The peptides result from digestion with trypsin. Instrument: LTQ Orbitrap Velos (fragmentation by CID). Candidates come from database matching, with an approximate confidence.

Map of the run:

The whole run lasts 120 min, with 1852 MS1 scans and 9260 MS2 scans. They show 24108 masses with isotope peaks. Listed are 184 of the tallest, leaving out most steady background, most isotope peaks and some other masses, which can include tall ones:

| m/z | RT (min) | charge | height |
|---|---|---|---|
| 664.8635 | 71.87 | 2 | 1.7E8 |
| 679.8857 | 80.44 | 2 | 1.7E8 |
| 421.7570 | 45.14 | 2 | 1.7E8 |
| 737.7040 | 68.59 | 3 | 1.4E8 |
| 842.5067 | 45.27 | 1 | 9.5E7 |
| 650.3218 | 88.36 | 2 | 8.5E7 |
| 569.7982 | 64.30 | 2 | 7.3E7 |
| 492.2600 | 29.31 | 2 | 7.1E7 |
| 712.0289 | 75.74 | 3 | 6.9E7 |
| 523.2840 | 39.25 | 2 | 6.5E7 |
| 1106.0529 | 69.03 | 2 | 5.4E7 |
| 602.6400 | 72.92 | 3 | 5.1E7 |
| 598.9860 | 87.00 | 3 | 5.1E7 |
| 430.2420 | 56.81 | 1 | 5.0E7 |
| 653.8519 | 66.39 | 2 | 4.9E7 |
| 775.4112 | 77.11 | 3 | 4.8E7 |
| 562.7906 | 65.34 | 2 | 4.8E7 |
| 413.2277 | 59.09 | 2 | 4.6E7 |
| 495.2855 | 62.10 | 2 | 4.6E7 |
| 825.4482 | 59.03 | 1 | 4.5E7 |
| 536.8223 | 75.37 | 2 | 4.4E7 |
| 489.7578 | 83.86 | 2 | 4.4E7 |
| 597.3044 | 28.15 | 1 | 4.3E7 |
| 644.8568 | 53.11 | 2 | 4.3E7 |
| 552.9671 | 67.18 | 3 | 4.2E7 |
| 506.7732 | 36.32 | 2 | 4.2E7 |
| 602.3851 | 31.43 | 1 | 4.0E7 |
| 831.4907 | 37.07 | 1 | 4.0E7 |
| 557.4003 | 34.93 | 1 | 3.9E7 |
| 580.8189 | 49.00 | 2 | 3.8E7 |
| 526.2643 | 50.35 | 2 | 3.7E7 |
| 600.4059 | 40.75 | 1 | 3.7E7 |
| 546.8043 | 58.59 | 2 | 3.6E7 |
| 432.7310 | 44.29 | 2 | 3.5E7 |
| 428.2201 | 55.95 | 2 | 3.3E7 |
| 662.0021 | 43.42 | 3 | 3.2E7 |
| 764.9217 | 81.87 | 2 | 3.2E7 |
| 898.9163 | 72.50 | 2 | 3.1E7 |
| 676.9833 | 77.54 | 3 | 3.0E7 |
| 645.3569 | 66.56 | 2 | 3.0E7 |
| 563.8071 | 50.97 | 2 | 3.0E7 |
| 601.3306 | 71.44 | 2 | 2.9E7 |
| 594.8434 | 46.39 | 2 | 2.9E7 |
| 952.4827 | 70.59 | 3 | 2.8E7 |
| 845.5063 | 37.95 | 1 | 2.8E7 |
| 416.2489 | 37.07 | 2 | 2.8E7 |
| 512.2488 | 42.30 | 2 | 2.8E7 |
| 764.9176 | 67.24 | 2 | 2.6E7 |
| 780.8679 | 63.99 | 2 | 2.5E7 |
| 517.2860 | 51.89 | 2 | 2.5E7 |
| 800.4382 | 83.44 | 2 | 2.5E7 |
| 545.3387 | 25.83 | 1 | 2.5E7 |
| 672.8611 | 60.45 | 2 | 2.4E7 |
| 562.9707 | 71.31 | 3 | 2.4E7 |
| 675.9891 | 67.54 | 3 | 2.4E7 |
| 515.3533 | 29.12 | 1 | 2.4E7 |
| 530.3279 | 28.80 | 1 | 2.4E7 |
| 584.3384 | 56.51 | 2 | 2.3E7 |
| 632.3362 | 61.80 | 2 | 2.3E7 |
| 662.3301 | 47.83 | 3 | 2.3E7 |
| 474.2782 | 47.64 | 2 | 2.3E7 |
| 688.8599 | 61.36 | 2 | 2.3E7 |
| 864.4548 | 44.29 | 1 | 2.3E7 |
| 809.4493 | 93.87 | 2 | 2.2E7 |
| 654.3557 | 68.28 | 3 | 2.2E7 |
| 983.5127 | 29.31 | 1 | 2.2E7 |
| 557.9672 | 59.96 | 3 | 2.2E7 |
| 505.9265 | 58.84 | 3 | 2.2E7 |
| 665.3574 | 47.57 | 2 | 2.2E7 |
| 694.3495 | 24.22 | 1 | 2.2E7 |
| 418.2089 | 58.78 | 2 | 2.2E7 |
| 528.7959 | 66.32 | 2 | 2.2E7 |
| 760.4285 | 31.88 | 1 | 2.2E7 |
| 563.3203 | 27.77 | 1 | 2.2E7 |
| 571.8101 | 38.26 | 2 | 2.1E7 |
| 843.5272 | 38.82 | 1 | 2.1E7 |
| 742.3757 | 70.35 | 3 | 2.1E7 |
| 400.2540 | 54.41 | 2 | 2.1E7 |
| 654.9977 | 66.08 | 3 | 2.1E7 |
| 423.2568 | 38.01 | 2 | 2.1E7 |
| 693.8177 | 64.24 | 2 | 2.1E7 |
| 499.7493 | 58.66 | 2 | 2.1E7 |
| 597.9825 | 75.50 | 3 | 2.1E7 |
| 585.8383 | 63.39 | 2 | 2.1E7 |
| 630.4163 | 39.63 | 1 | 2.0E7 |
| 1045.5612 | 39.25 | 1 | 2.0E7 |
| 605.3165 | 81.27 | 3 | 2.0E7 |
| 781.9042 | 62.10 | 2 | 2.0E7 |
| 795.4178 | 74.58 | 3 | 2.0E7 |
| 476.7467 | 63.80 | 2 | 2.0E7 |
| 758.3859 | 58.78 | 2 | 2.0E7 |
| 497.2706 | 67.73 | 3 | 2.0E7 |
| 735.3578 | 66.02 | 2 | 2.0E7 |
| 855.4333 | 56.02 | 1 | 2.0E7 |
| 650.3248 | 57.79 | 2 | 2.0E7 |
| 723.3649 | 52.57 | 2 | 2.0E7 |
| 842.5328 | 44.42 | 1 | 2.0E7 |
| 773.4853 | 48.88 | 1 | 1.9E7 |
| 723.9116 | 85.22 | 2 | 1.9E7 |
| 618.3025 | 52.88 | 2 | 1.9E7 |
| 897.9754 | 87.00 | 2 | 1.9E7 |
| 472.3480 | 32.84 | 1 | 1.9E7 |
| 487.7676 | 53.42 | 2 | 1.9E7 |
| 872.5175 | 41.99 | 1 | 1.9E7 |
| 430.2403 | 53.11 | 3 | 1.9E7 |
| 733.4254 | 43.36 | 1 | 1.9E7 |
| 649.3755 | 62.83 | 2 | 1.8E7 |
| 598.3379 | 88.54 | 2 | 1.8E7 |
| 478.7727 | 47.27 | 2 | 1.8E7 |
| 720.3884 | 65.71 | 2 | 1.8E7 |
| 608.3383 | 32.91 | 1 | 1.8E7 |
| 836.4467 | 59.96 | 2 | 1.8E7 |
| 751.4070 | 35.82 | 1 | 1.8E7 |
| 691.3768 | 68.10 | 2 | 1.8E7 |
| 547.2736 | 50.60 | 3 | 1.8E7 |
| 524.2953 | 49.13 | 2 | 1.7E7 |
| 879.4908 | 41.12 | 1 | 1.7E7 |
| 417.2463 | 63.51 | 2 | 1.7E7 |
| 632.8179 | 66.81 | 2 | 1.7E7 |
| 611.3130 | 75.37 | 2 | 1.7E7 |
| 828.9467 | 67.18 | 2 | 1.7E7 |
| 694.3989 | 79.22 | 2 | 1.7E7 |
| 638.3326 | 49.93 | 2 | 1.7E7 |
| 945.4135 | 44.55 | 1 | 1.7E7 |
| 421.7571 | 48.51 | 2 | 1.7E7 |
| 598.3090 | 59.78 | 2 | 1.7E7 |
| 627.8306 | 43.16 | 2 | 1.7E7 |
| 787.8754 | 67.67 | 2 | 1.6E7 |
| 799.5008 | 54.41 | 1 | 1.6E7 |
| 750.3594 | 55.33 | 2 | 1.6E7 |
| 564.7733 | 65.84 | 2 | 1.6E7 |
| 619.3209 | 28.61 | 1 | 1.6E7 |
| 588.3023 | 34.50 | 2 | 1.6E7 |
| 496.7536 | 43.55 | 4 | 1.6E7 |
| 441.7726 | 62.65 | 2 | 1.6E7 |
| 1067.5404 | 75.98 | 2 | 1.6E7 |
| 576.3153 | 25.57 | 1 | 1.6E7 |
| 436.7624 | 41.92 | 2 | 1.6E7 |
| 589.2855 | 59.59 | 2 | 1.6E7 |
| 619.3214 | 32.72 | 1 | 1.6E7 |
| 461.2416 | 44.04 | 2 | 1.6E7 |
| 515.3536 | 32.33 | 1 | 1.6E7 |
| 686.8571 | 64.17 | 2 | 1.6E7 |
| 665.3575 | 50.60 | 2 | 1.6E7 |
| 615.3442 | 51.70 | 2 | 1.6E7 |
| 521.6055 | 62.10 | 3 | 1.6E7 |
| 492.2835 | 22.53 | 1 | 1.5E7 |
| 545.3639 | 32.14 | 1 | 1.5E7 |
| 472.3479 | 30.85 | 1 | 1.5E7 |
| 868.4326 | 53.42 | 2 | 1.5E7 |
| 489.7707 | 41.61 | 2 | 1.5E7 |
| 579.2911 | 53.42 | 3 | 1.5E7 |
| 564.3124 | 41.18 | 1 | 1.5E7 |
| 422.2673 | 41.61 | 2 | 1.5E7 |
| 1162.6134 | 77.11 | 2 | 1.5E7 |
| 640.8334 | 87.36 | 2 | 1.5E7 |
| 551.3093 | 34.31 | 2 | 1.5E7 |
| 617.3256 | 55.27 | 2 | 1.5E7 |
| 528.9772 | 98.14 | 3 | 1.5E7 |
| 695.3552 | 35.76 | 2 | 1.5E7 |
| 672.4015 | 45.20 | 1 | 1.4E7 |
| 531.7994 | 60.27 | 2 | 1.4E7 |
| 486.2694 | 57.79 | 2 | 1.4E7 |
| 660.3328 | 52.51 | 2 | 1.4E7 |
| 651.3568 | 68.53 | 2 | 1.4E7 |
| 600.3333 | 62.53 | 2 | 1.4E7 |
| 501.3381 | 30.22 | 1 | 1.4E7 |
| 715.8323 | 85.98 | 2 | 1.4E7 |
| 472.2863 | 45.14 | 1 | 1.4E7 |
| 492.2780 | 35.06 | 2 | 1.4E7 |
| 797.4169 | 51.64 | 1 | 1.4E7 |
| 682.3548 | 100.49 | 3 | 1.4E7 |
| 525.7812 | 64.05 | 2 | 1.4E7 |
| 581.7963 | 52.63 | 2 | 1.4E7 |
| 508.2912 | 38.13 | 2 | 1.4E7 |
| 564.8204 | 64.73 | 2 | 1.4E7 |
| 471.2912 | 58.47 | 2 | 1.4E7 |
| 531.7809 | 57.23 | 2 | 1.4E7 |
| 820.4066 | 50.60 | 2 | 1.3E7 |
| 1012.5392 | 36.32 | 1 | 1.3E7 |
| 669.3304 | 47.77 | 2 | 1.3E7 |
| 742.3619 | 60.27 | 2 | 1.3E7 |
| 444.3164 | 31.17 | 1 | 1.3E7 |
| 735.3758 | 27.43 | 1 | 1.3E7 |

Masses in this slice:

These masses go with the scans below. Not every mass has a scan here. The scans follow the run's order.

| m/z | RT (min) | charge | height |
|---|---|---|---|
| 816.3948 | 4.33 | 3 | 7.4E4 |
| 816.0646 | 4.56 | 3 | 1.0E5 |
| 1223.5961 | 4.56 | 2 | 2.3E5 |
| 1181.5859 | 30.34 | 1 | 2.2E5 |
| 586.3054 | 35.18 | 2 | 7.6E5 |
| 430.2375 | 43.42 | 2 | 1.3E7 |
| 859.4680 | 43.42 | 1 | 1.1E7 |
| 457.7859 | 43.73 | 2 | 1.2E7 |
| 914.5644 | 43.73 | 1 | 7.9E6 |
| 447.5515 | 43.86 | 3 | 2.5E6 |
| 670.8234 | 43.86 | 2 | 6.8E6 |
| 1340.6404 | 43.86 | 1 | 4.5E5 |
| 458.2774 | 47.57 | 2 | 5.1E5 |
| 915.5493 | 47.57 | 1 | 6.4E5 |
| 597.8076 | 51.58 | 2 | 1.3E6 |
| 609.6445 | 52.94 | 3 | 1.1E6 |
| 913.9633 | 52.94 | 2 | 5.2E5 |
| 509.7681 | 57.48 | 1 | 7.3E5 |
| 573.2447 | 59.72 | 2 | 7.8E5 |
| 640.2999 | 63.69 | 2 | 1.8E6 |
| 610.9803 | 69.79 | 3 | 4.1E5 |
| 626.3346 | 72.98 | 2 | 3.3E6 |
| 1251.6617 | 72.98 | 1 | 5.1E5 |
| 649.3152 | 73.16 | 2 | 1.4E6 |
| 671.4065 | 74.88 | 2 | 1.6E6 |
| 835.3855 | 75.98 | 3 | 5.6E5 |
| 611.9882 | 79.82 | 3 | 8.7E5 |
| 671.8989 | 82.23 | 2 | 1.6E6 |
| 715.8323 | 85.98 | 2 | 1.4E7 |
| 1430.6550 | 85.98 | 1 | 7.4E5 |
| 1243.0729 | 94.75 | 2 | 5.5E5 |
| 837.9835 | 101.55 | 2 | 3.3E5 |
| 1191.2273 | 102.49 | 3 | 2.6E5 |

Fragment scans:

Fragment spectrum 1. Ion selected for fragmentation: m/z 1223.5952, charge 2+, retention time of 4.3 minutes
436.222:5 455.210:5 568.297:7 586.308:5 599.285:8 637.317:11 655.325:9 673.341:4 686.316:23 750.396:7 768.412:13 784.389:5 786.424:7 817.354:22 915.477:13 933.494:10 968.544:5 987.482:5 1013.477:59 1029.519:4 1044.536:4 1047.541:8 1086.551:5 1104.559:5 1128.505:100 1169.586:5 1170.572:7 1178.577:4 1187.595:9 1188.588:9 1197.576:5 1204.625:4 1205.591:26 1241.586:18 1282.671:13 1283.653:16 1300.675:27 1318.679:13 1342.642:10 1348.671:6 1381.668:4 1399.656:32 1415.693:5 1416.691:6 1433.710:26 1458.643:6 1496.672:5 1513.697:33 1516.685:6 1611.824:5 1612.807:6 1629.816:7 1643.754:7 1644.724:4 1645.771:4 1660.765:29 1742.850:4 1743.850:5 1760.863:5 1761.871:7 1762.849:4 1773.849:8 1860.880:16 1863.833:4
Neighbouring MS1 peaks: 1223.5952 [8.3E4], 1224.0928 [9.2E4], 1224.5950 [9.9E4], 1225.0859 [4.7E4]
Candidates:
#1 EETLLSLFNGTIDPVMSYMTGK: very strong, 99%
Assigned peaks:
- 436.222: y4+
- 455.210: b4-H2O+
- 568.297: b5-H2O+
- 586.308: b5+
- 599.285: y5+
- 655.325: b6-H2O+
- 673.341: b6+
- 686.316: y6+
- 768.412: b7-H2O+
- 786.424: b7+
- 817.354: y7+
- 915.477: b8-H2O+
- 933.494: b8+
- 987.482: y18++
- 1013.477: y9+
- 1029.519: b9-H2O+
- 1047.541: b9+
- 1086.551: b10-H2O+
- 1104.559: b10+
- 1128.505: y10+
- 1187.595: b11-H2O+
- 1188.588: b11-NH3+
- 1205.591: b11+
- 1241.586: y11+
- 1300.675: b12-H2O+
- 1318.679: b12+
- 1342.642: y12+
- 1399.656: y13+
- 1415.693: b13-H2O+
- 1416.691: b13-NH3+
- 1433.710: b13+
- 1496.672: y14-NH3+
- 1513.697: y14+
- 1611.824: b15-H2O+
- 1612.807: b15-NH3+
- 1629.816: b15+
- 1643.754: y15-NH3+
- 1660.765: y15+
- 1742.850: b16-H2O+
- 1743.850: b16-NH3+
- 1760.863: b16+
- 1761.871: b16+ isotope
- 1773.849: y16+
- 1860.880: y17+

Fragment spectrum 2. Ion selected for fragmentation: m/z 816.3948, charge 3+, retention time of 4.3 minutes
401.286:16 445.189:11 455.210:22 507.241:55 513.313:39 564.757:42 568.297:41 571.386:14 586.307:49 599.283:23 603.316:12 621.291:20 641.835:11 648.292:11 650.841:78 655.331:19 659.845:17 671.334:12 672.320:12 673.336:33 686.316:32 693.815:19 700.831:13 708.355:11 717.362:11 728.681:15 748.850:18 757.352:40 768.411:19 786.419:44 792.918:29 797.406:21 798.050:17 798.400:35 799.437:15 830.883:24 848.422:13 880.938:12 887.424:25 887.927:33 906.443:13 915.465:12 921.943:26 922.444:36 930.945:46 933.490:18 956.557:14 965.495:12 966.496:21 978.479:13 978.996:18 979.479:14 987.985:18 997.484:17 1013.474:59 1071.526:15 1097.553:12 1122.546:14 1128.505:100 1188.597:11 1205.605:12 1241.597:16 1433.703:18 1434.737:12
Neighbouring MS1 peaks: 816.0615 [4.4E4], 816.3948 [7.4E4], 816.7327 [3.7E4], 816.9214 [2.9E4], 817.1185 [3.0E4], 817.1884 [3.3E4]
Candidates:
#1 EETLLSLFNGTIDPVMSYMTGK at M+1: strong, 90%
Assigned peaks:
- 455.210: b4-H2O+
- 507.241: y9++
- 564.757: y10++
- 568.297: b5-H2O+
- 586.307: b5+
- 599.283: y5+
- 621.291: y11++
- 655.331: b6-H2O+
- 673.336: b6+
- 686.316: y6+
- 748.850: y14-NH3++
- 757.352: y14++
- 768.411: b7-H2O+
- 786.419: b7+
- 830.883: y15++
- 887.424: y16++
- 887.927: y16++ isotope
- 915.465: b8-H2O+
- 921.943: y17-H2O++
- 922.444: y17-NH3++
- 930.945: y17++
- 933.490: b8+
- 978.479: y18-H2O++
- 1013.474: y9+
- 1128.505: y10+
- 1205.605: b11+
- 1241.597: y11+
- 1433.703: b13+

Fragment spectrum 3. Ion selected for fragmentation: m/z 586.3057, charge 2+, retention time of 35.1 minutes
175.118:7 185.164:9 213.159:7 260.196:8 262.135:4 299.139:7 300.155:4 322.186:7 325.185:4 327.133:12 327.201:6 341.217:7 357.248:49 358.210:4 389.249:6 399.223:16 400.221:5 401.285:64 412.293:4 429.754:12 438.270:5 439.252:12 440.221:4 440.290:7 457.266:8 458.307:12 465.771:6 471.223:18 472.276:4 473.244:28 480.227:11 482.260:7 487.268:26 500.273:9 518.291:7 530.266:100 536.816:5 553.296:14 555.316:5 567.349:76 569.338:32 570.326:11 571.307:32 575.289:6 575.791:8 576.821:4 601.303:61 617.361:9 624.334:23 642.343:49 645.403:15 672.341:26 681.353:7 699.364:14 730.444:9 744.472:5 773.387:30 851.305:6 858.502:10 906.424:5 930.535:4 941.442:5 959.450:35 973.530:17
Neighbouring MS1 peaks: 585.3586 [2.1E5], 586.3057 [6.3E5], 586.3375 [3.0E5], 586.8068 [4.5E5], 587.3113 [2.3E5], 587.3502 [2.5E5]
Candidates:
#1 VLGETAAGPNSR: very strong, 99%
Assigned peaks:
- 175.118: y1+
- 185.164: a2+
- 213.159: b2+
- 300.155: LGE internal
- 399.223: b4+
- 471.223: y10-H2O++
- 472.276: a5+
- 473.244: y4+
- 480.227: y10++
- 482.260: b5-H2O+
- 500.273: b5+
- 530.266: y5+
- 553.296: b6-H2O+
- 571.307: b6+
- 601.303: y6+
- 624.334: b7-H2O+
- 642.343: b7+
- 672.341: y7+
- 681.353: b8-H2O+
- 699.364: b8+
- 773.387: y8+
- 941.442: y10-H2O+
- 959.450: y10+

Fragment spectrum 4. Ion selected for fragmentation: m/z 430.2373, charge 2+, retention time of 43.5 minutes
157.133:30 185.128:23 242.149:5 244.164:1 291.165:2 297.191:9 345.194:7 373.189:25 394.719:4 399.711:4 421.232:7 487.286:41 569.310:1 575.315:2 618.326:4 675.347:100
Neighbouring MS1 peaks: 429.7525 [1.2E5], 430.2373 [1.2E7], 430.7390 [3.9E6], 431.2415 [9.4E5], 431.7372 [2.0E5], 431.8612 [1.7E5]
Candidates:
#1 ALGMPVSGK: very strong, 99%
Assigned peaks:
- 157.133: a2+
- 185.128: b2+
- 242.149: b3+
- 291.165: y3+
- 345.194: a4+
- 373.189: b4+
- 394.719: y8++
- 421.232: parent-H2O++
- 487.286: y5+
- 569.310: b6+
- 618.326: y6+
- 675.347: y7+

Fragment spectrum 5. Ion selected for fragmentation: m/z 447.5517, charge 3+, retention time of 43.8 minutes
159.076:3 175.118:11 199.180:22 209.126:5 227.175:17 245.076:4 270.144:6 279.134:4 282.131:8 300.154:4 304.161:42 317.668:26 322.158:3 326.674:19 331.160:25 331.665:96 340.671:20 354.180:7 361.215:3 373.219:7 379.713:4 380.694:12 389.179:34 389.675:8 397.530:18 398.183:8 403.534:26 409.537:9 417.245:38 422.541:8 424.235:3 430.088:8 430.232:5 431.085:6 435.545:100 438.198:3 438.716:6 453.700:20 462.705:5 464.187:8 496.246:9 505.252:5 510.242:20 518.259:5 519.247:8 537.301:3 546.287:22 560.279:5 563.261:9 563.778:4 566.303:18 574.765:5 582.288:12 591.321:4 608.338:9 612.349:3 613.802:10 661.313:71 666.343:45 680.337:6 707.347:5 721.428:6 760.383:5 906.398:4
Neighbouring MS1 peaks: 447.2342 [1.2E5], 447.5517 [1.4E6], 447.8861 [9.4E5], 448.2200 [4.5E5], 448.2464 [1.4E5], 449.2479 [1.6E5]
Candidates:
#1 GGTEHVVDEIER: very strong, 99%
Assigned peaks:
- 159.076: GT internal
- 175.118: y1+
- 209.126: y3++
- 245.076: DE internal
- 282.131: b6-H2O++
- 304.161: y2+
- 322.158: y5-H2O++
- 331.160: y5++
- 331.665: b7-H2O++
- 340.671: b7++
- 380.694: y6++
- 389.179: b8-H2O++
- 398.183: b8++
- 409.537: y10+++
- 417.245: y3+
- 430.232: y7++
- 453.700: b9-H2O++
- 462.705: b9++
- 464.187: b5-H2O+
- 510.242: b10-H2O++
- 519.247: b10++
- 546.287: y4+
- 563.261: b6-H2O+
- 574.765: b11-H2O++
- 613.802: y10++
- 661.313: y5+
- 680.337: b7+
- 760.383: y6+
- 906.398: b9-H2O+

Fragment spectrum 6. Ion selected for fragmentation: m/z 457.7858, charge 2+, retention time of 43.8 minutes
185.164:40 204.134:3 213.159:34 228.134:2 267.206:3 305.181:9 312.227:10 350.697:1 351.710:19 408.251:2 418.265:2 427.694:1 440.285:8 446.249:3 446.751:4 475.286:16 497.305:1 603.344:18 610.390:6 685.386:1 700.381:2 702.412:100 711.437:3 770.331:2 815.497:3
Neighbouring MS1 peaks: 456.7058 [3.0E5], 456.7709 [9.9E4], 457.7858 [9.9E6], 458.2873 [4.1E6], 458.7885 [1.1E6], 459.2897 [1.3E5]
Candidates:
#1 VIVQGITGK: very strong, 99%
Assigned peaks:
- 185.164: a2+
- 204.134: y2+
- 213.159: b2+
- 228.134: VQ internal
- 305.181: y3+
- 312.227: b3+
- 351.710: y7++
- 408.251: y8++
- 418.265: y4+
- 440.285: b4+
- 475.286: y5+
- 497.305: b5+
- 603.344: y6+
- 610.390: b6+
- 685.386: y7-NH3+
- 702.412: y7+
- 711.437: b7+
- 815.497: y8+

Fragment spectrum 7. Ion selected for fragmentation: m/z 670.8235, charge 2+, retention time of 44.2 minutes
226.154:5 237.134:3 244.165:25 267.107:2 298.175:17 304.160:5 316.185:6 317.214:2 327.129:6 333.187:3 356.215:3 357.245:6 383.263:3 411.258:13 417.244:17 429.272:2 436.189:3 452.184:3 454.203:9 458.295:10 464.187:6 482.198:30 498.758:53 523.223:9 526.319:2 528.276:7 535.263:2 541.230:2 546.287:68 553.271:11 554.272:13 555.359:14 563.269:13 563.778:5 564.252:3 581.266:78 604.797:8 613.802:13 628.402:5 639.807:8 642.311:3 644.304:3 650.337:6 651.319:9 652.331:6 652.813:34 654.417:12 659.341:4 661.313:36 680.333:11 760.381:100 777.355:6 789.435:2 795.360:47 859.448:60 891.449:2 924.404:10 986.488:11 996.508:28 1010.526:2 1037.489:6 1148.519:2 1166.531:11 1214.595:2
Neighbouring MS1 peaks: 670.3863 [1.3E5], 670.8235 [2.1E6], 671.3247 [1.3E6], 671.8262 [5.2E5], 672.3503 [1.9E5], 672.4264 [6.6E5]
Same neutral mass as scan 5, in a different charge state and at about the same time. The peaks in common include that scan's b7+, y2+, y3+, y4+, y5+, y6+ and y10++.
Candidates:
#1 GGTEHVVDEIER: very strong, 99%
Assigned peaks:
- 237.134: HV internal
- 267.107: EH internal
- 304.160: y2+
- 327.129: b4-H2O+
- 417.244: y3+
- 454.203: a5+
- 464.187: b5-H2O+
- 482.198: b5+
- 498.758: y8++
- 528.276: y4-H2O+
- 546.287: y4+
- 553.271: a6+
- 554.272: y9-H2O++
- 581.266: b6+
- 604.797: y10-H2O++
- 613.802: y10++
- 642.311: y11++
- 661.313: y5+
- 680.333: b7+
- 760.381: y6+
- 777.355: b8-H2O+
- 795.360: b8+
- 859.448: y7+
- 924.404: b9+
- 996.508: y8+
- 1037.489: b10+
- 1148.519: b11-H2O+
- 1166.531: b11+

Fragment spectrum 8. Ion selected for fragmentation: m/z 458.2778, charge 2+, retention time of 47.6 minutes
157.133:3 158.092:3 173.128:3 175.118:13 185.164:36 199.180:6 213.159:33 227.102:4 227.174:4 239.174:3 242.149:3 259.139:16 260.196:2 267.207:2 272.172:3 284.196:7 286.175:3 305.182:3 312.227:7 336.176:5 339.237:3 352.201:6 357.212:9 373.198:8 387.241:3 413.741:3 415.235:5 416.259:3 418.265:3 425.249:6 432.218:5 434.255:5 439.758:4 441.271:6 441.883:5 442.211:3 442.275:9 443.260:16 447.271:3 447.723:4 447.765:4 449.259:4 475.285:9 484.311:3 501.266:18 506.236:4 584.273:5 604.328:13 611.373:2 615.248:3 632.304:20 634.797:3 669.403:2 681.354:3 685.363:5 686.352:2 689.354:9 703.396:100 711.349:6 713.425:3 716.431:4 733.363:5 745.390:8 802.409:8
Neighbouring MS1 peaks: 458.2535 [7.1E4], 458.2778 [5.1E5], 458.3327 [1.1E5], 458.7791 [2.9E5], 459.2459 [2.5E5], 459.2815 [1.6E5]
Compared with scan 6, the neutral mass is about 0.98 Da heavier. Recurring here: scan 6's b2+, b3+, y3+, y4+ and y5+. Shifted by that mass, divided by the ion's charge: that scan's b4+ to 441.271, b6+ to 611.373, y6+ to 604.328, y7+ to 703.396, y7++ to 352.201.
Candidates:
#1 VIVQ[Deamidated]GITGK: very strong, 98%
Assigned peaks:
- 185.164: a2+
- 213.159: b2+
- 305.182: y3+
- 312.227: b3+
- 352.201: y7++
- 418.265: y4+
- 441.271: b4+
- 475.285: y5+
- 604.328: y6+
- 611.373: b6+
- 703.396: y7+

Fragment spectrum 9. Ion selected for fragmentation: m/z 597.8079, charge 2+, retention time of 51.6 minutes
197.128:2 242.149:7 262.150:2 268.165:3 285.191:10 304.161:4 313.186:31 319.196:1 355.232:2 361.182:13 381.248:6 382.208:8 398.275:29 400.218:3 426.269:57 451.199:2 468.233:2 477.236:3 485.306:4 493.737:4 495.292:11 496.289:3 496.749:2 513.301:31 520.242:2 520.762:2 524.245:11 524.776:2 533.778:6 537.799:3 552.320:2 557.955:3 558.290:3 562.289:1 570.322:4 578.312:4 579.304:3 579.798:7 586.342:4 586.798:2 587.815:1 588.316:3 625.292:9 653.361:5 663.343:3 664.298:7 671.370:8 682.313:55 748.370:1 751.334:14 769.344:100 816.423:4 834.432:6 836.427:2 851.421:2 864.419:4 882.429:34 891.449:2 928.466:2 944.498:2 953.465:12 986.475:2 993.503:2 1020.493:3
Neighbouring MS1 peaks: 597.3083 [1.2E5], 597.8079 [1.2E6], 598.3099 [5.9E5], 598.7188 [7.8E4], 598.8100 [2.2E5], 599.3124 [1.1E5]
Candidates:
#1 AGLAISGTYGER: very strong, 99%
Assigned peaks:
- 242.149: b3+
- 285.191: a4+
- 304.161: y2+
- 313.186: b4+
- 355.232: GLAI internal
- 361.182: y3+
- 398.275: a5+
- 426.269: b5+
- 468.233: y9-H2O++
- 477.236: y9++
- 485.306: a6+
- 495.292: b6-H2O+
- 513.301: b6+
- 524.245: y4+
- 524.776: y10-H2O++
- 533.778: y10++
- 562.289: y11++
- 570.322: b7+
- 625.292: y5+
- 653.361: b8-H2O+
- 664.298: y6-H2O+
- 671.370: b8+
- 682.313: y6+
- 751.334: y7-H2O+
- 769.344: y7+
- 816.423: b9-H2O+
- 834.432: b9+
- 864.419: y8-H2O+
- 882.429: y8+
- 891.449: b10+
- 953.465: y9+
- 1020.493: b11+

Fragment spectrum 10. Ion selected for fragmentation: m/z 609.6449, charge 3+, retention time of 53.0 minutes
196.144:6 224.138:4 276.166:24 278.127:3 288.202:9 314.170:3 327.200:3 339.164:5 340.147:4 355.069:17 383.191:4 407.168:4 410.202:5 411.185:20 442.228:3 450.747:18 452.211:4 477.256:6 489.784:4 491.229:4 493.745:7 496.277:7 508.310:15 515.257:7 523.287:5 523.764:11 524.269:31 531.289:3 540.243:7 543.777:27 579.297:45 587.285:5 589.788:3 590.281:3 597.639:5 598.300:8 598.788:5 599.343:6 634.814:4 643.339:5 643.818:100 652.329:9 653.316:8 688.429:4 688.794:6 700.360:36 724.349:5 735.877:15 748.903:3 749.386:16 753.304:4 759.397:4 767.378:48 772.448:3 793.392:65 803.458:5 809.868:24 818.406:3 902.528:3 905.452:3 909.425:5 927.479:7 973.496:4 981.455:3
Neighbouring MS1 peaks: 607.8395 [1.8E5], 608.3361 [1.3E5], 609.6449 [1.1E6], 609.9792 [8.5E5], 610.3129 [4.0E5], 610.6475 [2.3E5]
Candidates:
#1 QIDAIEAGEPIRQ[Deamidated]ETR: strong, 85%
#2 anything else: very weak, 15%
Assigned peaks:
- 224.138: b2-H2O+
- 276.166: y2+
- 314.170: AIE internal
- 339.164: b3-H2O+
- 340.147: b3-NH3+
- 410.202: b4-H2O+
- 411.185: b4-NH3+
- 450.747: y7++
- 523.287: b5-H2O+
- 524.269: b5-NH3+
- 543.777: y9++
- 579.297: y10++
- 634.814: y11-H2O++
- 643.818: y11++
- 652.329: b6-H2O+
- 653.316: b6-NH3+
- 700.360: y12++
- 724.349: b7-NH3+
- 735.877: y13++
- 767.378: b14-H2O++
- 793.392: y14++
- 909.425: b9-H2O+

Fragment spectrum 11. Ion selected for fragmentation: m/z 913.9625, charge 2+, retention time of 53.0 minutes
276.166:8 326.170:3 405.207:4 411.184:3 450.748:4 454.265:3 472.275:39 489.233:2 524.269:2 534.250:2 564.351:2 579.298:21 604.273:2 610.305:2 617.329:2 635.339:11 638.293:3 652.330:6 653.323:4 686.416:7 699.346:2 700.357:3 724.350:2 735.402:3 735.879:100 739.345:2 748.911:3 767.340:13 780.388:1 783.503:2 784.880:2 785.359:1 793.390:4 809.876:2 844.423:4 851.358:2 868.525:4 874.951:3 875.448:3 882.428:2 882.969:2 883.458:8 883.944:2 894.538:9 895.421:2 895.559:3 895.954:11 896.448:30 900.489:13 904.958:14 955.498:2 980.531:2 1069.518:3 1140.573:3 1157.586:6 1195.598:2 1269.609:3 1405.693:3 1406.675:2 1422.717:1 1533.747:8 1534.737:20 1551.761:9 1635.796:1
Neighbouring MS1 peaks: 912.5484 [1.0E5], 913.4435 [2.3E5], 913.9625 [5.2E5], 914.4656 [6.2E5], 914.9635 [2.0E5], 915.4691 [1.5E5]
Same neutral mass as scan 10, at another charge and at about the same time. Recurring here: that scan's y2+, y10++, y12++, y13++ and y14++.
Candidates:
#1 QIDAIEAGEPIRQ[Deamidated]ETR: very strong, 99%
Assigned peaks:
- 276.166: y2+
- 405.207: y3+
- 411.184: b4-NH3+
- 524.269: b5-NH3+
- 534.250: y4+
- 579.298: y10++
- 652.330: b6-H2O+
- 700.357: y12++
- 724.350: b7-NH3+
- 735.879: y13++
- 780.388: b8-H2O+
- 784.880: y14-NH3++
- 793.390: y14++
- 883.458: y7-NH3+
- 900.489: y7+
- 904.958: parent-H2O++
- 1069.518: y9-NH3+
- 1157.586: y10+
- 1269.609: y11-NH3+
- 1405.693: b13-NH3+
- 1422.717: b13+
- 1533.747: b14-H2O+
- 1534.737: b14-NH3+
- 1551.761: b14+

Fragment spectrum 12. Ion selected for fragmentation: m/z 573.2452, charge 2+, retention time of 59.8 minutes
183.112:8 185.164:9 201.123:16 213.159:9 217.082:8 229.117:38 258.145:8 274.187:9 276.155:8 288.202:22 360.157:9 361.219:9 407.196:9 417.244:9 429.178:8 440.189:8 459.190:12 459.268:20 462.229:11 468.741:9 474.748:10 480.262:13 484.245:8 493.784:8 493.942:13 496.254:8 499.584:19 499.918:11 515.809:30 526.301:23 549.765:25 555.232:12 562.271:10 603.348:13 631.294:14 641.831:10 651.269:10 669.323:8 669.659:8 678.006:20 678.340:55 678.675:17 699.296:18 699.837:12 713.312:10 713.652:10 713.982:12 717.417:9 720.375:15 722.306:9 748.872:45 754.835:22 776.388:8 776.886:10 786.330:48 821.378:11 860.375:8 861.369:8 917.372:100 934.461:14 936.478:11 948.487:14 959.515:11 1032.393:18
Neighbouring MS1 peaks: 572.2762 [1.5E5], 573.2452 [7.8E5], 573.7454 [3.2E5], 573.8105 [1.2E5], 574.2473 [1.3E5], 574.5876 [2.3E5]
Candidates:
#1 IDMSEYMEK: strong, 90%
Assigned peaks:
- 201.123: a2+
- 229.117: b2+
- 258.145: y2-H2O+
- 276.155: y2+
- 360.157: b3+
- 407.196: y3+
- 429.178: b4-H2O+
- 459.190: y7++
- 699.296: y5+
- 786.330: y6+
- 917.372: y7+
- 1032.393: y8+

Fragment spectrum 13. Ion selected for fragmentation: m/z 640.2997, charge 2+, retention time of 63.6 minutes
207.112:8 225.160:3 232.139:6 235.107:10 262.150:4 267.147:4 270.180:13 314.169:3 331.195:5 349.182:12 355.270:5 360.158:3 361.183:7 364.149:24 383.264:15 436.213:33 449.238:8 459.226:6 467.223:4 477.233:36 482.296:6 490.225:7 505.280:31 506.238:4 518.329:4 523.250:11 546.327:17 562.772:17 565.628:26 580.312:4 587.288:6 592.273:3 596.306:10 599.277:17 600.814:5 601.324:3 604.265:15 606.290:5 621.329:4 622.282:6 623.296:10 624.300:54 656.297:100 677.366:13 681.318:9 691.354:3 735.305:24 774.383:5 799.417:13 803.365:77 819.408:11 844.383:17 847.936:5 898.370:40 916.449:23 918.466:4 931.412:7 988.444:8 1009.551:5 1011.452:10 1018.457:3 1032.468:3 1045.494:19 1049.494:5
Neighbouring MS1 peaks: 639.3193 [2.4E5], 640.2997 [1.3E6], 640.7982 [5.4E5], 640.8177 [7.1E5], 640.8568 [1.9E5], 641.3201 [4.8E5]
Candidates:
#1 YAELFGYSSSR: very strong, 99%
Assigned peaks:
- 207.112: a2+
- 235.107: b2+
- 262.150: y2+
- 314.169: AEL internal
- 349.182: y3+
- 364.149: b3+
- 436.213: y4+
- 449.238: a4+
- 459.226: b4-H2O+
- 477.233: b4+
- 523.250: y9++
- 596.306: a5+
- 599.277: y5+
- 606.290: b5-H2O+
- 624.300: b5+
- 656.297: y6+
- 681.318: b6+
- 803.365: y7+
- 844.383: b7+
- 916.449: y8+
- 931.412: b8+
- 1018.457: b9+
- 1045.494: y9+

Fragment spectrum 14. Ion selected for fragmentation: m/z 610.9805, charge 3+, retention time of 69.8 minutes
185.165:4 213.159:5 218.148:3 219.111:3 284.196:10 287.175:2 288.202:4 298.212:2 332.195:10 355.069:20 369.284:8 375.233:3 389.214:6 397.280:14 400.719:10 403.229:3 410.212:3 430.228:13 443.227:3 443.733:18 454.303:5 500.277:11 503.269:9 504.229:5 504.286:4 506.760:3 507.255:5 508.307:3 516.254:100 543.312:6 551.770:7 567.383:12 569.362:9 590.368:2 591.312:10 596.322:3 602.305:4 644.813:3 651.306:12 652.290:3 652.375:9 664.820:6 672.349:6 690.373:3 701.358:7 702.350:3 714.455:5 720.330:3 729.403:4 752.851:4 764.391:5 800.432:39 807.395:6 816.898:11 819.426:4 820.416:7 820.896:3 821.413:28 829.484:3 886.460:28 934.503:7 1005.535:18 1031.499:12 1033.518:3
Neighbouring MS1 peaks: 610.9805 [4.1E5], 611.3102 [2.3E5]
Candidates:
#1 VVKVGDMAPDFELPDAK: very strong, 99%
Assigned peaks:
- 218.148: y2+
- 400.719: b8++
- 410.212: y7++
- 430.228: y4+
- 506.760: b10++
- 516.254: y9++
- 543.312: y5+
- 551.770: y10++
- 644.813: b12++
- 672.349: y6+
- 701.358: b13++
- 752.851: y14++
- 800.432: b8+
- 807.395: b15++
- 816.898: y15++
- 819.426: y7+
- 1031.499: y9+

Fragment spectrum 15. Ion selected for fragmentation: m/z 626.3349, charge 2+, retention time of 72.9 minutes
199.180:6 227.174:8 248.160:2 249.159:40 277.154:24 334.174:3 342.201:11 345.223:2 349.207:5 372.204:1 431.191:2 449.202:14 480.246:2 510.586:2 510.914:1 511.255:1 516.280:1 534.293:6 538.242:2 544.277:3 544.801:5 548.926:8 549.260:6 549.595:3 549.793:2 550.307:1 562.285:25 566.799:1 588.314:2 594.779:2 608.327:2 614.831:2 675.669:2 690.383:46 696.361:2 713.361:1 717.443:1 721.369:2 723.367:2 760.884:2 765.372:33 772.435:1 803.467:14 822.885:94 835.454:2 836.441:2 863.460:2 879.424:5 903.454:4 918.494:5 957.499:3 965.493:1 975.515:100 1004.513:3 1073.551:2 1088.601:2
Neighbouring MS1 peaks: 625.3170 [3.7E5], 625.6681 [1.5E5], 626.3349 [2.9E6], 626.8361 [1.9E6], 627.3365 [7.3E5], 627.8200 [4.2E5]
Candidates:
#1 YLGDLPLMTTK: very strong, 99%
Assigned peaks:
- 248.160: y2+
- 249.159: a2+
- 277.154: b2+
- 334.174: b3+
- 349.207: y3+
- 431.191: b4-H2O+
- 449.202: b4+
- 480.246: y4+
- 534.293: a5+
- 544.277: b5-H2O+
- 544.801: y10++
- 562.285: b5+
- 690.383: y6+
- 803.467: y7+
- 903.454: b8+
- 918.494: y8+
- 957.499: y9-H2O+
- 975.515: y9+
- 1004.513: b9+
- 1088.601: y10+

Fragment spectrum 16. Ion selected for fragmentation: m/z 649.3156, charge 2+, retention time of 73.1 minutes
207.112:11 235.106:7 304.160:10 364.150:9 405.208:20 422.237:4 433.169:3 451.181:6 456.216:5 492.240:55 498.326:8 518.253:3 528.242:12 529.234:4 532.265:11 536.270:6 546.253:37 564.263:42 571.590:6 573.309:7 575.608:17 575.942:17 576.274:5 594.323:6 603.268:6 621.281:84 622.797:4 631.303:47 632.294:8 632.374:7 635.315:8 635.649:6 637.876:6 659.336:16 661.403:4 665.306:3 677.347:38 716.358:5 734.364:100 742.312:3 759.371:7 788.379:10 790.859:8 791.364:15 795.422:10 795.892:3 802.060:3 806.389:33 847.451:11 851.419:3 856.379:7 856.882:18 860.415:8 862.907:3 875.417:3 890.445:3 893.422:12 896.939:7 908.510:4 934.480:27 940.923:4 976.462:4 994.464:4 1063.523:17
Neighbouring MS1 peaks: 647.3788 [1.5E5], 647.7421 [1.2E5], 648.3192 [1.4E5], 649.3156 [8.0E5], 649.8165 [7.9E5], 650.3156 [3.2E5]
Candidates:
#1 SFESLIESTER: very strong, 99%
Assigned peaks:
- 207.112: a2+
- 235.106: b2+
- 304.160: y2+
- 364.150: b3+
- 405.208: y3+
- 433.169: b4-H2O+
- 451.181: b4+
- 492.240: y4+
- 532.265: y9++
- 536.270: a5+
- 546.253: b5-H2O+
- 564.263: b5+
- 603.268: y5-H2O+
- 621.281: y5+
- 659.336: b6-H2O+
- 677.347: b6+
- 716.358: y6-H2O+
- 734.364: y6+
- 788.379: b7-H2O+
- 806.389: b7+
- 847.451: y7+
- 875.417: b8-H2O+
- 893.422: b8+
- 934.480: y8+
- 976.462: b9-H2O+
- 994.464: b9+
- 1063.523: y9+

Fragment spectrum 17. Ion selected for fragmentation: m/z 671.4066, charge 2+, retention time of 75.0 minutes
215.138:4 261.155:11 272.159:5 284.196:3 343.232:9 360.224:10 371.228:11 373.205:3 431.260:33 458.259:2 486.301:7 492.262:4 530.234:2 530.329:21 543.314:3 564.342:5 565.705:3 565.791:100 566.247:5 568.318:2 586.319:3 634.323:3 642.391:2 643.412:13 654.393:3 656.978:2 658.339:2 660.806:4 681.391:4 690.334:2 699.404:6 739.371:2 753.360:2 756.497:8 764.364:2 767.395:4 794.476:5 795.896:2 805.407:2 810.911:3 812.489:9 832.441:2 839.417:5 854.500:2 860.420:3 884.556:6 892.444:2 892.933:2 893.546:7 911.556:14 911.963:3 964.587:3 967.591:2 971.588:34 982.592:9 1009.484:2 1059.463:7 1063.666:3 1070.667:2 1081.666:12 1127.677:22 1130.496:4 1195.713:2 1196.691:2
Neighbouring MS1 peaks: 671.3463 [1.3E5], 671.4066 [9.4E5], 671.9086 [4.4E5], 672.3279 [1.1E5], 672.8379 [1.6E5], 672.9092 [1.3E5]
Candidates:
#1 TLGVSQLIVAVNK: very strong, 99%
Assigned peaks:
- 215.138: b2+
- 261.155: y2+
- 272.159: b3+
- 284.196: IVA internal
- 343.232: a4+
- 360.224: y3+
- 371.228: b4+
- 431.260: y4+
- 458.259: b5+
- 486.301: y9++
- 530.329: y5+
- 564.342: y11++
- 586.319: b6+
- 643.412: y6+
- 681.391: b7-H2O+
- 699.404: b7+
- 756.497: y7+
- 794.476: b8-H2O+
- 812.489: b8+
- 884.556: y8+
- 893.546: b9-H2O+
- 911.556: b9+
- 964.587: b10-H2O+
- 971.588: y9+
- 982.592: b10+
- 1081.666: b11+
- 1127.677: y11+
- 1195.713: b12+

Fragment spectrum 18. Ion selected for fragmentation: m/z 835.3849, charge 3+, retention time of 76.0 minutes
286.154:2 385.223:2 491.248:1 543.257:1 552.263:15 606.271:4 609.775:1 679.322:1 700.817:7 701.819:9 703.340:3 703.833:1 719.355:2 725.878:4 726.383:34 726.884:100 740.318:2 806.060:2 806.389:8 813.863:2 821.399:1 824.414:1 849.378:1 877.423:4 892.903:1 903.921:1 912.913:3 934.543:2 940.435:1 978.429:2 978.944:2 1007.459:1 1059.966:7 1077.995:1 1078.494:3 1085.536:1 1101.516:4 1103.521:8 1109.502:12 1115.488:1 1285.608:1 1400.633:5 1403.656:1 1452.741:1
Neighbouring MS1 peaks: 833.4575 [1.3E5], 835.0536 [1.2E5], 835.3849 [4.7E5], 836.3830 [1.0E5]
Candidates:
#1 VWVYMGDHLPSN[Deamidated]PEASLDAASDK at M+1: strong, 90%
Assigned peaks:
- 286.154: b2+
- 385.223: b3+
- 491.248: y5+
- 543.257: y11-H2O++
- 552.263: y11++
- 606.271: y6+
- 609.775: y12++
- 679.322: b5+
- 700.817: b12++
- 701.819: y14++
- 719.355: y7+
- 806.389: y8+
- 813.863: b14++
- 849.378: b15++
- 877.423: y9+
- 892.903: b16++
- 912.913: y18++
- 940.435: b17-H2O++
- 978.429: y19++
- 1059.966: y20++
- 1077.995: b20++
- 1078.494: b20++ isotope
- 1101.516: b9+
- 1103.521: y11+
- 1109.502: y21++
- 1285.608: b11+
- 1400.633: b12+

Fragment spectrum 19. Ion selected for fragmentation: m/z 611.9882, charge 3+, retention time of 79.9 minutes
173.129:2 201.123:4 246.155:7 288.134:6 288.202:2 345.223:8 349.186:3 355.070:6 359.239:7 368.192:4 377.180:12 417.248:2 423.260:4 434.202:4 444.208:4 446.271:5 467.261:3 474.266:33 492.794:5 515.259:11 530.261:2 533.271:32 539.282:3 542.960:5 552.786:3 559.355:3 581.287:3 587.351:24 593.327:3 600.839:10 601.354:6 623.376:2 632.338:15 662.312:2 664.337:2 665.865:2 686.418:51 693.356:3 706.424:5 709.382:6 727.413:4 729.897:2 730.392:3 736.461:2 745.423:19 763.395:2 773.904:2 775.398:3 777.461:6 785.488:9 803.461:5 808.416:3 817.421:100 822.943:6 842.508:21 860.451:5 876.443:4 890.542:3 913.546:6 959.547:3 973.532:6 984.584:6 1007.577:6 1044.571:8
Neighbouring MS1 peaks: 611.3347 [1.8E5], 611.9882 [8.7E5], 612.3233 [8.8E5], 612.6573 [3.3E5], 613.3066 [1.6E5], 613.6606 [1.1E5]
Candidates:
#1 TVSESIISTVREEVER: moderate, 70%
#2 anything else: very weak, 30%
Assigned peaks:
- 173.129: a2+
- 201.123: b2+
- 552.786: y9++
- 665.865: y11++
- 709.382: y12++
- 730.392: b7+
- 773.904: y13++
- 808.416: y14-H2O++
- 817.421: b8+

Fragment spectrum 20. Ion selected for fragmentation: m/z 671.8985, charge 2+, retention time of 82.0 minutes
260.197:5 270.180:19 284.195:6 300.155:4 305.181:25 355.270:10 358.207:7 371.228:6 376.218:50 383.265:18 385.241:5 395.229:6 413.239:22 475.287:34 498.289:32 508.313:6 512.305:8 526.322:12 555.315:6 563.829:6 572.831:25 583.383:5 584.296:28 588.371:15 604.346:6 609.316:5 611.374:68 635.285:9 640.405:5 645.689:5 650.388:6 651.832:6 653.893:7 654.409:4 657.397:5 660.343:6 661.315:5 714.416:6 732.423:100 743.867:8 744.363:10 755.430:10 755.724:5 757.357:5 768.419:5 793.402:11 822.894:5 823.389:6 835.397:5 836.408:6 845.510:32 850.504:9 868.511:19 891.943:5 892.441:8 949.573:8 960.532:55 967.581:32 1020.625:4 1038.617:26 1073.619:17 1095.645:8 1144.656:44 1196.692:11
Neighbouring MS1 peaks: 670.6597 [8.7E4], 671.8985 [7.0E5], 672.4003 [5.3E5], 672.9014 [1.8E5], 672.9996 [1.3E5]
Candidates:
#1 VVALDLGSLVAGTK: very strong, 99%
Assigned peaks:
- 270.180: b3+
- 284.195: VAL internal
- 300.155: ALD internal
- 305.181: y3+
- 355.270: a4+
- 358.207: y4-H2O+
- 371.228: LGSL internal
- 376.218: y4+
- 383.265: b4+
- 413.239: ALDL internal
- 475.287: y5+
- 498.289: b5+
- 563.829: y12-H2O++
- 572.831: y12++
- 583.383: a6+
- 588.371: y6+
- 611.374: b6+
- 650.388: b7-H2O+
- 657.397: y7-H2O+
- 714.416: y8-H2O+
- 732.423: y8+
- 755.430: b8+
- 845.510: y9+
- 850.504: b9-H2O+
- 868.511: b9+
- 949.573: b10-H2O+
- 960.532: y10+
- 967.581: b10+
- 1038.617: b11+
- 1073.619: y11+
- 1095.645: b12+
- 1144.656: y12+
- 1196.692: b13+

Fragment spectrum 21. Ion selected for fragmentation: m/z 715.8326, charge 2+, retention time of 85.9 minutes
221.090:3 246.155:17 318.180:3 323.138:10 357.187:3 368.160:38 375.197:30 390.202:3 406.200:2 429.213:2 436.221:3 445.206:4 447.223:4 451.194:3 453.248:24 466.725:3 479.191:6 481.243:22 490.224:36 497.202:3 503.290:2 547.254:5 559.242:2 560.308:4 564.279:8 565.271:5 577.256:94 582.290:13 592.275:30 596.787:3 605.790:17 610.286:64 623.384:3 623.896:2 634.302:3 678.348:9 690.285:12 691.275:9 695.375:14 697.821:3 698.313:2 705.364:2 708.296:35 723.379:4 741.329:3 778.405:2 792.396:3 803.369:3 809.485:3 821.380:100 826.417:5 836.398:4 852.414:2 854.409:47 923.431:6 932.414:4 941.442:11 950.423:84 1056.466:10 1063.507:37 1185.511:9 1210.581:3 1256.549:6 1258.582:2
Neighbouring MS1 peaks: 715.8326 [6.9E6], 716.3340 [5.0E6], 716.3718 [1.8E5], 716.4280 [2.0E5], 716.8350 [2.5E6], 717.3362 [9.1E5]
Candidates:
#1 YGFLEIMSDEAR: very strong, 99%
Assigned peaks:
- 221.090: b2+
- 246.155: y2+
- 318.180: GFL internal
- 357.187: y3-H2O+
- 368.160: b3+
- 375.197: y3+
- 390.202: FLE internal
- 447.223: GFLE internal
- 453.248: a4+
- 481.243: b4+
- 490.224: y4+
- 559.242: y5-H2O+
- 577.256: y5+
- 582.290: a5+
- 592.275: b5-H2O+
- 596.787: y10-H2O++
- 605.790: y10++
- 610.286: b5+
- 634.302: y11++
- 690.285: y6-H2O+
- 691.275: y6-NH3+
- 705.364: b6-H2O+
- 708.296: y6+
- 803.369: y7-H2O+
- 821.380: y7+
- 826.417: a7+
- 836.398: b7-H2O+
- 854.409: b7+
- 923.431: b8-H2O+
- 932.414: y8-H2O+
- 941.442: b8+
- 950.423: y8+
- 1056.466: b9+
- 1063.507: y9+
- 1185.511: b10+
- 1210.581: y10+
- 1256.549: b11+

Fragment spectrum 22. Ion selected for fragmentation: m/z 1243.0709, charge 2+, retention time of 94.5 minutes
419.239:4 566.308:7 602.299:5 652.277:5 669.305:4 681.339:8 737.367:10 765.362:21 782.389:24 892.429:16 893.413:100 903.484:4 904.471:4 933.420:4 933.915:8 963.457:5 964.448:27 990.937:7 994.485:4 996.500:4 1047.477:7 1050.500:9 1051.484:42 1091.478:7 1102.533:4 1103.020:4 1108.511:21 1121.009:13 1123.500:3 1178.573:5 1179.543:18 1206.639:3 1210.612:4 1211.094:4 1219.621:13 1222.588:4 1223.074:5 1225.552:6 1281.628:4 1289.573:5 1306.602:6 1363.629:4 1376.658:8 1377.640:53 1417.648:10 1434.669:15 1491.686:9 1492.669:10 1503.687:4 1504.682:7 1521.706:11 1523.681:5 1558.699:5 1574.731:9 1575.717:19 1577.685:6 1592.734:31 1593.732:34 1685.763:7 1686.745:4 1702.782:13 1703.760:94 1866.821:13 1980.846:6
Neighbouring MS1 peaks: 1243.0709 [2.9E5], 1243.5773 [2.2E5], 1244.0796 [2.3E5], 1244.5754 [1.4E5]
Candidates:
#1 IMFLNYPNN[Deamidated]PTGASAPDDFFPR: weak, 55%
#2 IMFLNYPN[Deamidated]NPTGASAPDDFFPR: weak, 40%
The peaks do not settle the modification site.
Assigned peaks (first sequence):
- 419.239: y3+
- 566.308: y4+
- 602.299: b5-NH3+
- 681.339: y5+
- 765.362: b6-NH3+
- 782.389: b6+
- 893.413: y7+
- 933.915: y17++
- 964.448: y8+
- 990.937: y18++
- 1047.477: y19++
- 1051.484: y9+
- 1091.478: b9-NH3+
- 1108.511: b9+
- 1121.009: y20++
- 1179.543: y11+
- 1289.573: b11-NH3+
- 1306.602: b11+
- 1363.629: b12+
- 1377.640: y13+
- 1417.648: b13-NH3+
- 1434.669: b13+
- 1492.669: y14+
- 1503.687: b14-H2O+
- 1504.682: b14-NH3+
- 1521.706: b14+
- 1574.731: b15-H2O+
- 1575.717: b15-NH3+
- 1592.734: b15+
- 1593.732: b15+ isotope
- 1685.763: y16-H2O+
- 1686.745: y16-NH3+
- 1703.760: y16+
- 1866.821: y17+

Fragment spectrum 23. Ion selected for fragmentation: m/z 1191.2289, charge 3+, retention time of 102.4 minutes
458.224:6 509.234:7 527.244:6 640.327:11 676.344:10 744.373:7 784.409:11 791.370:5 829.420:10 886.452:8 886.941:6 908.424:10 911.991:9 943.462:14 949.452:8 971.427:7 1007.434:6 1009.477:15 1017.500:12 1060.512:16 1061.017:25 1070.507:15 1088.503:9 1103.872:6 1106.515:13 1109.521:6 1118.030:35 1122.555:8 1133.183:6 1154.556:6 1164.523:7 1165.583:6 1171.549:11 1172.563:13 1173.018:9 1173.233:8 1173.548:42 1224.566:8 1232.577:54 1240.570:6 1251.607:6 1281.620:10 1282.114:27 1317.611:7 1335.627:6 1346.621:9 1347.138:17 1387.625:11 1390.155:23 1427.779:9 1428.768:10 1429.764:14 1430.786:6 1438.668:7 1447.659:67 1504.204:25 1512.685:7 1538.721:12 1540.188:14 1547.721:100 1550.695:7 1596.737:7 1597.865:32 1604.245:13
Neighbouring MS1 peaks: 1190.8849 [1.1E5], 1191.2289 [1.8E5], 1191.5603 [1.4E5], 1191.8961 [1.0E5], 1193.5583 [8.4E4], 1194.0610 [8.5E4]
Candidates:
#1 SSSTISIDSEVTQDSFNNGIVHEITTMELAGMR at M+2: very strong, 99%
Assigned peaks:
- 458.224: b5-H2O+
- 676.344: b7+
- 744.373: y13++
- 791.370: b8+
- 829.420: y15++
- 886.452: y16++
- 908.424: y8+
- 943.462: y17++
- 1007.434: b10+
- 1009.477: y9+
- 1060.512: y19++
- 1061.017: y19++ isotope
- 1088.503: b11-H2O+
- 1106.515: b11+
- 1109.521: y20-NH3++
- 1118.030: y20++
- 1122.555: y10+
- 1173.548: y21-NH3++
- 1224.566: b23++
- 1232.577: y22++
- 1251.607: y11+
- 1282.114: y23++
- 1317.611: b13-H2O+
- 1335.627: b13+
- 1346.621: y24++
- 1390.155: y25++
- 1438.668: b27-H2O++
- 1447.659: b27++
- 1504.204: y27++
- 1538.721: y28-H2O++
- 1547.721: y28++
- 1604.245: b30++

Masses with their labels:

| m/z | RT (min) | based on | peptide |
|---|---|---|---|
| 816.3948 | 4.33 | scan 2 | EETLLSLFNGTIDPVMSYMTGK at M+1 |
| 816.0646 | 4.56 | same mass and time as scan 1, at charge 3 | EETLLSLFNGTIDPVMSYMTGK |
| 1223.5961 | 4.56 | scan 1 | EETLLSLFNGTIDPVMSYMTGK |
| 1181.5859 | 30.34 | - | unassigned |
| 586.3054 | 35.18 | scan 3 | VLGETAAGPNSR |
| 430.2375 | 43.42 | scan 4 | ALGMPVSGK |
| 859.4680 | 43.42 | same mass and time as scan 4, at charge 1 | ALGMPVSGK |
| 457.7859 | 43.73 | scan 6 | VIVQGITGK |
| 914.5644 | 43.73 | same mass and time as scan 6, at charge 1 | VIVQGITGK |
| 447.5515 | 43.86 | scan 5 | GGTEHVVDEIER |
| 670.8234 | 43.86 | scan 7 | GGTEHVVDEIER |
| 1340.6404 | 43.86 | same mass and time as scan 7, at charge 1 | GGTEHVVDEIER |
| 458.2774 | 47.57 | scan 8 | VIVQ[Deamidated]GITGK |
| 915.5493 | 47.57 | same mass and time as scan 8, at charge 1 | VIVQ[Deamidated]GITGK |
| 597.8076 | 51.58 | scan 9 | AGLAISGTYGER |
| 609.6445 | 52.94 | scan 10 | QIDAIEAGEPIRQ[Deamidated]ETR |
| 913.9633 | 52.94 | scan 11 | QIDAIEAGEPIRQ[Deamidated]ETR |
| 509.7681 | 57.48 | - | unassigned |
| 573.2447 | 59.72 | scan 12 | IDMSEYMEK |
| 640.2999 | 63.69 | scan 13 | YAELFGYSSSR |
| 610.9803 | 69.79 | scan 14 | VVKVGDMAPDFELPDAK |
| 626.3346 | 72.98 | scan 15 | YLGDLPLMTTK |
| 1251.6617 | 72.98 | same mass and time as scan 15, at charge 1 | YLGDLPLMTTK |
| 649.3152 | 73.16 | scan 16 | SFESLIESTER |
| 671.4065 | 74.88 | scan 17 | TLGVSQLIVAVNK |
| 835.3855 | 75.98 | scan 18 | VWVYMGDHLPSN[Deamidated]PEASLDAASDK at M+1 |
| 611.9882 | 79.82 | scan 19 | TVSESIISTVREEVER (uncertain) |
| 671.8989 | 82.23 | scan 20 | VVALDLGSLVAGTK |
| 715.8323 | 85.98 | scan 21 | YGFLEIMSDEAR |
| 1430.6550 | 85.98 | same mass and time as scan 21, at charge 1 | YGFLEIMSDEAR |
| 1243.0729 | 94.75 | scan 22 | IMFLNYPNN[Deamidated]PTGASAPDDFFPR (site uncertain) |
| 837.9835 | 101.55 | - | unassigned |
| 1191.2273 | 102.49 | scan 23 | SSSTISIDSEVTQDSFNNGIVHEITTMELAGMR at M+2 |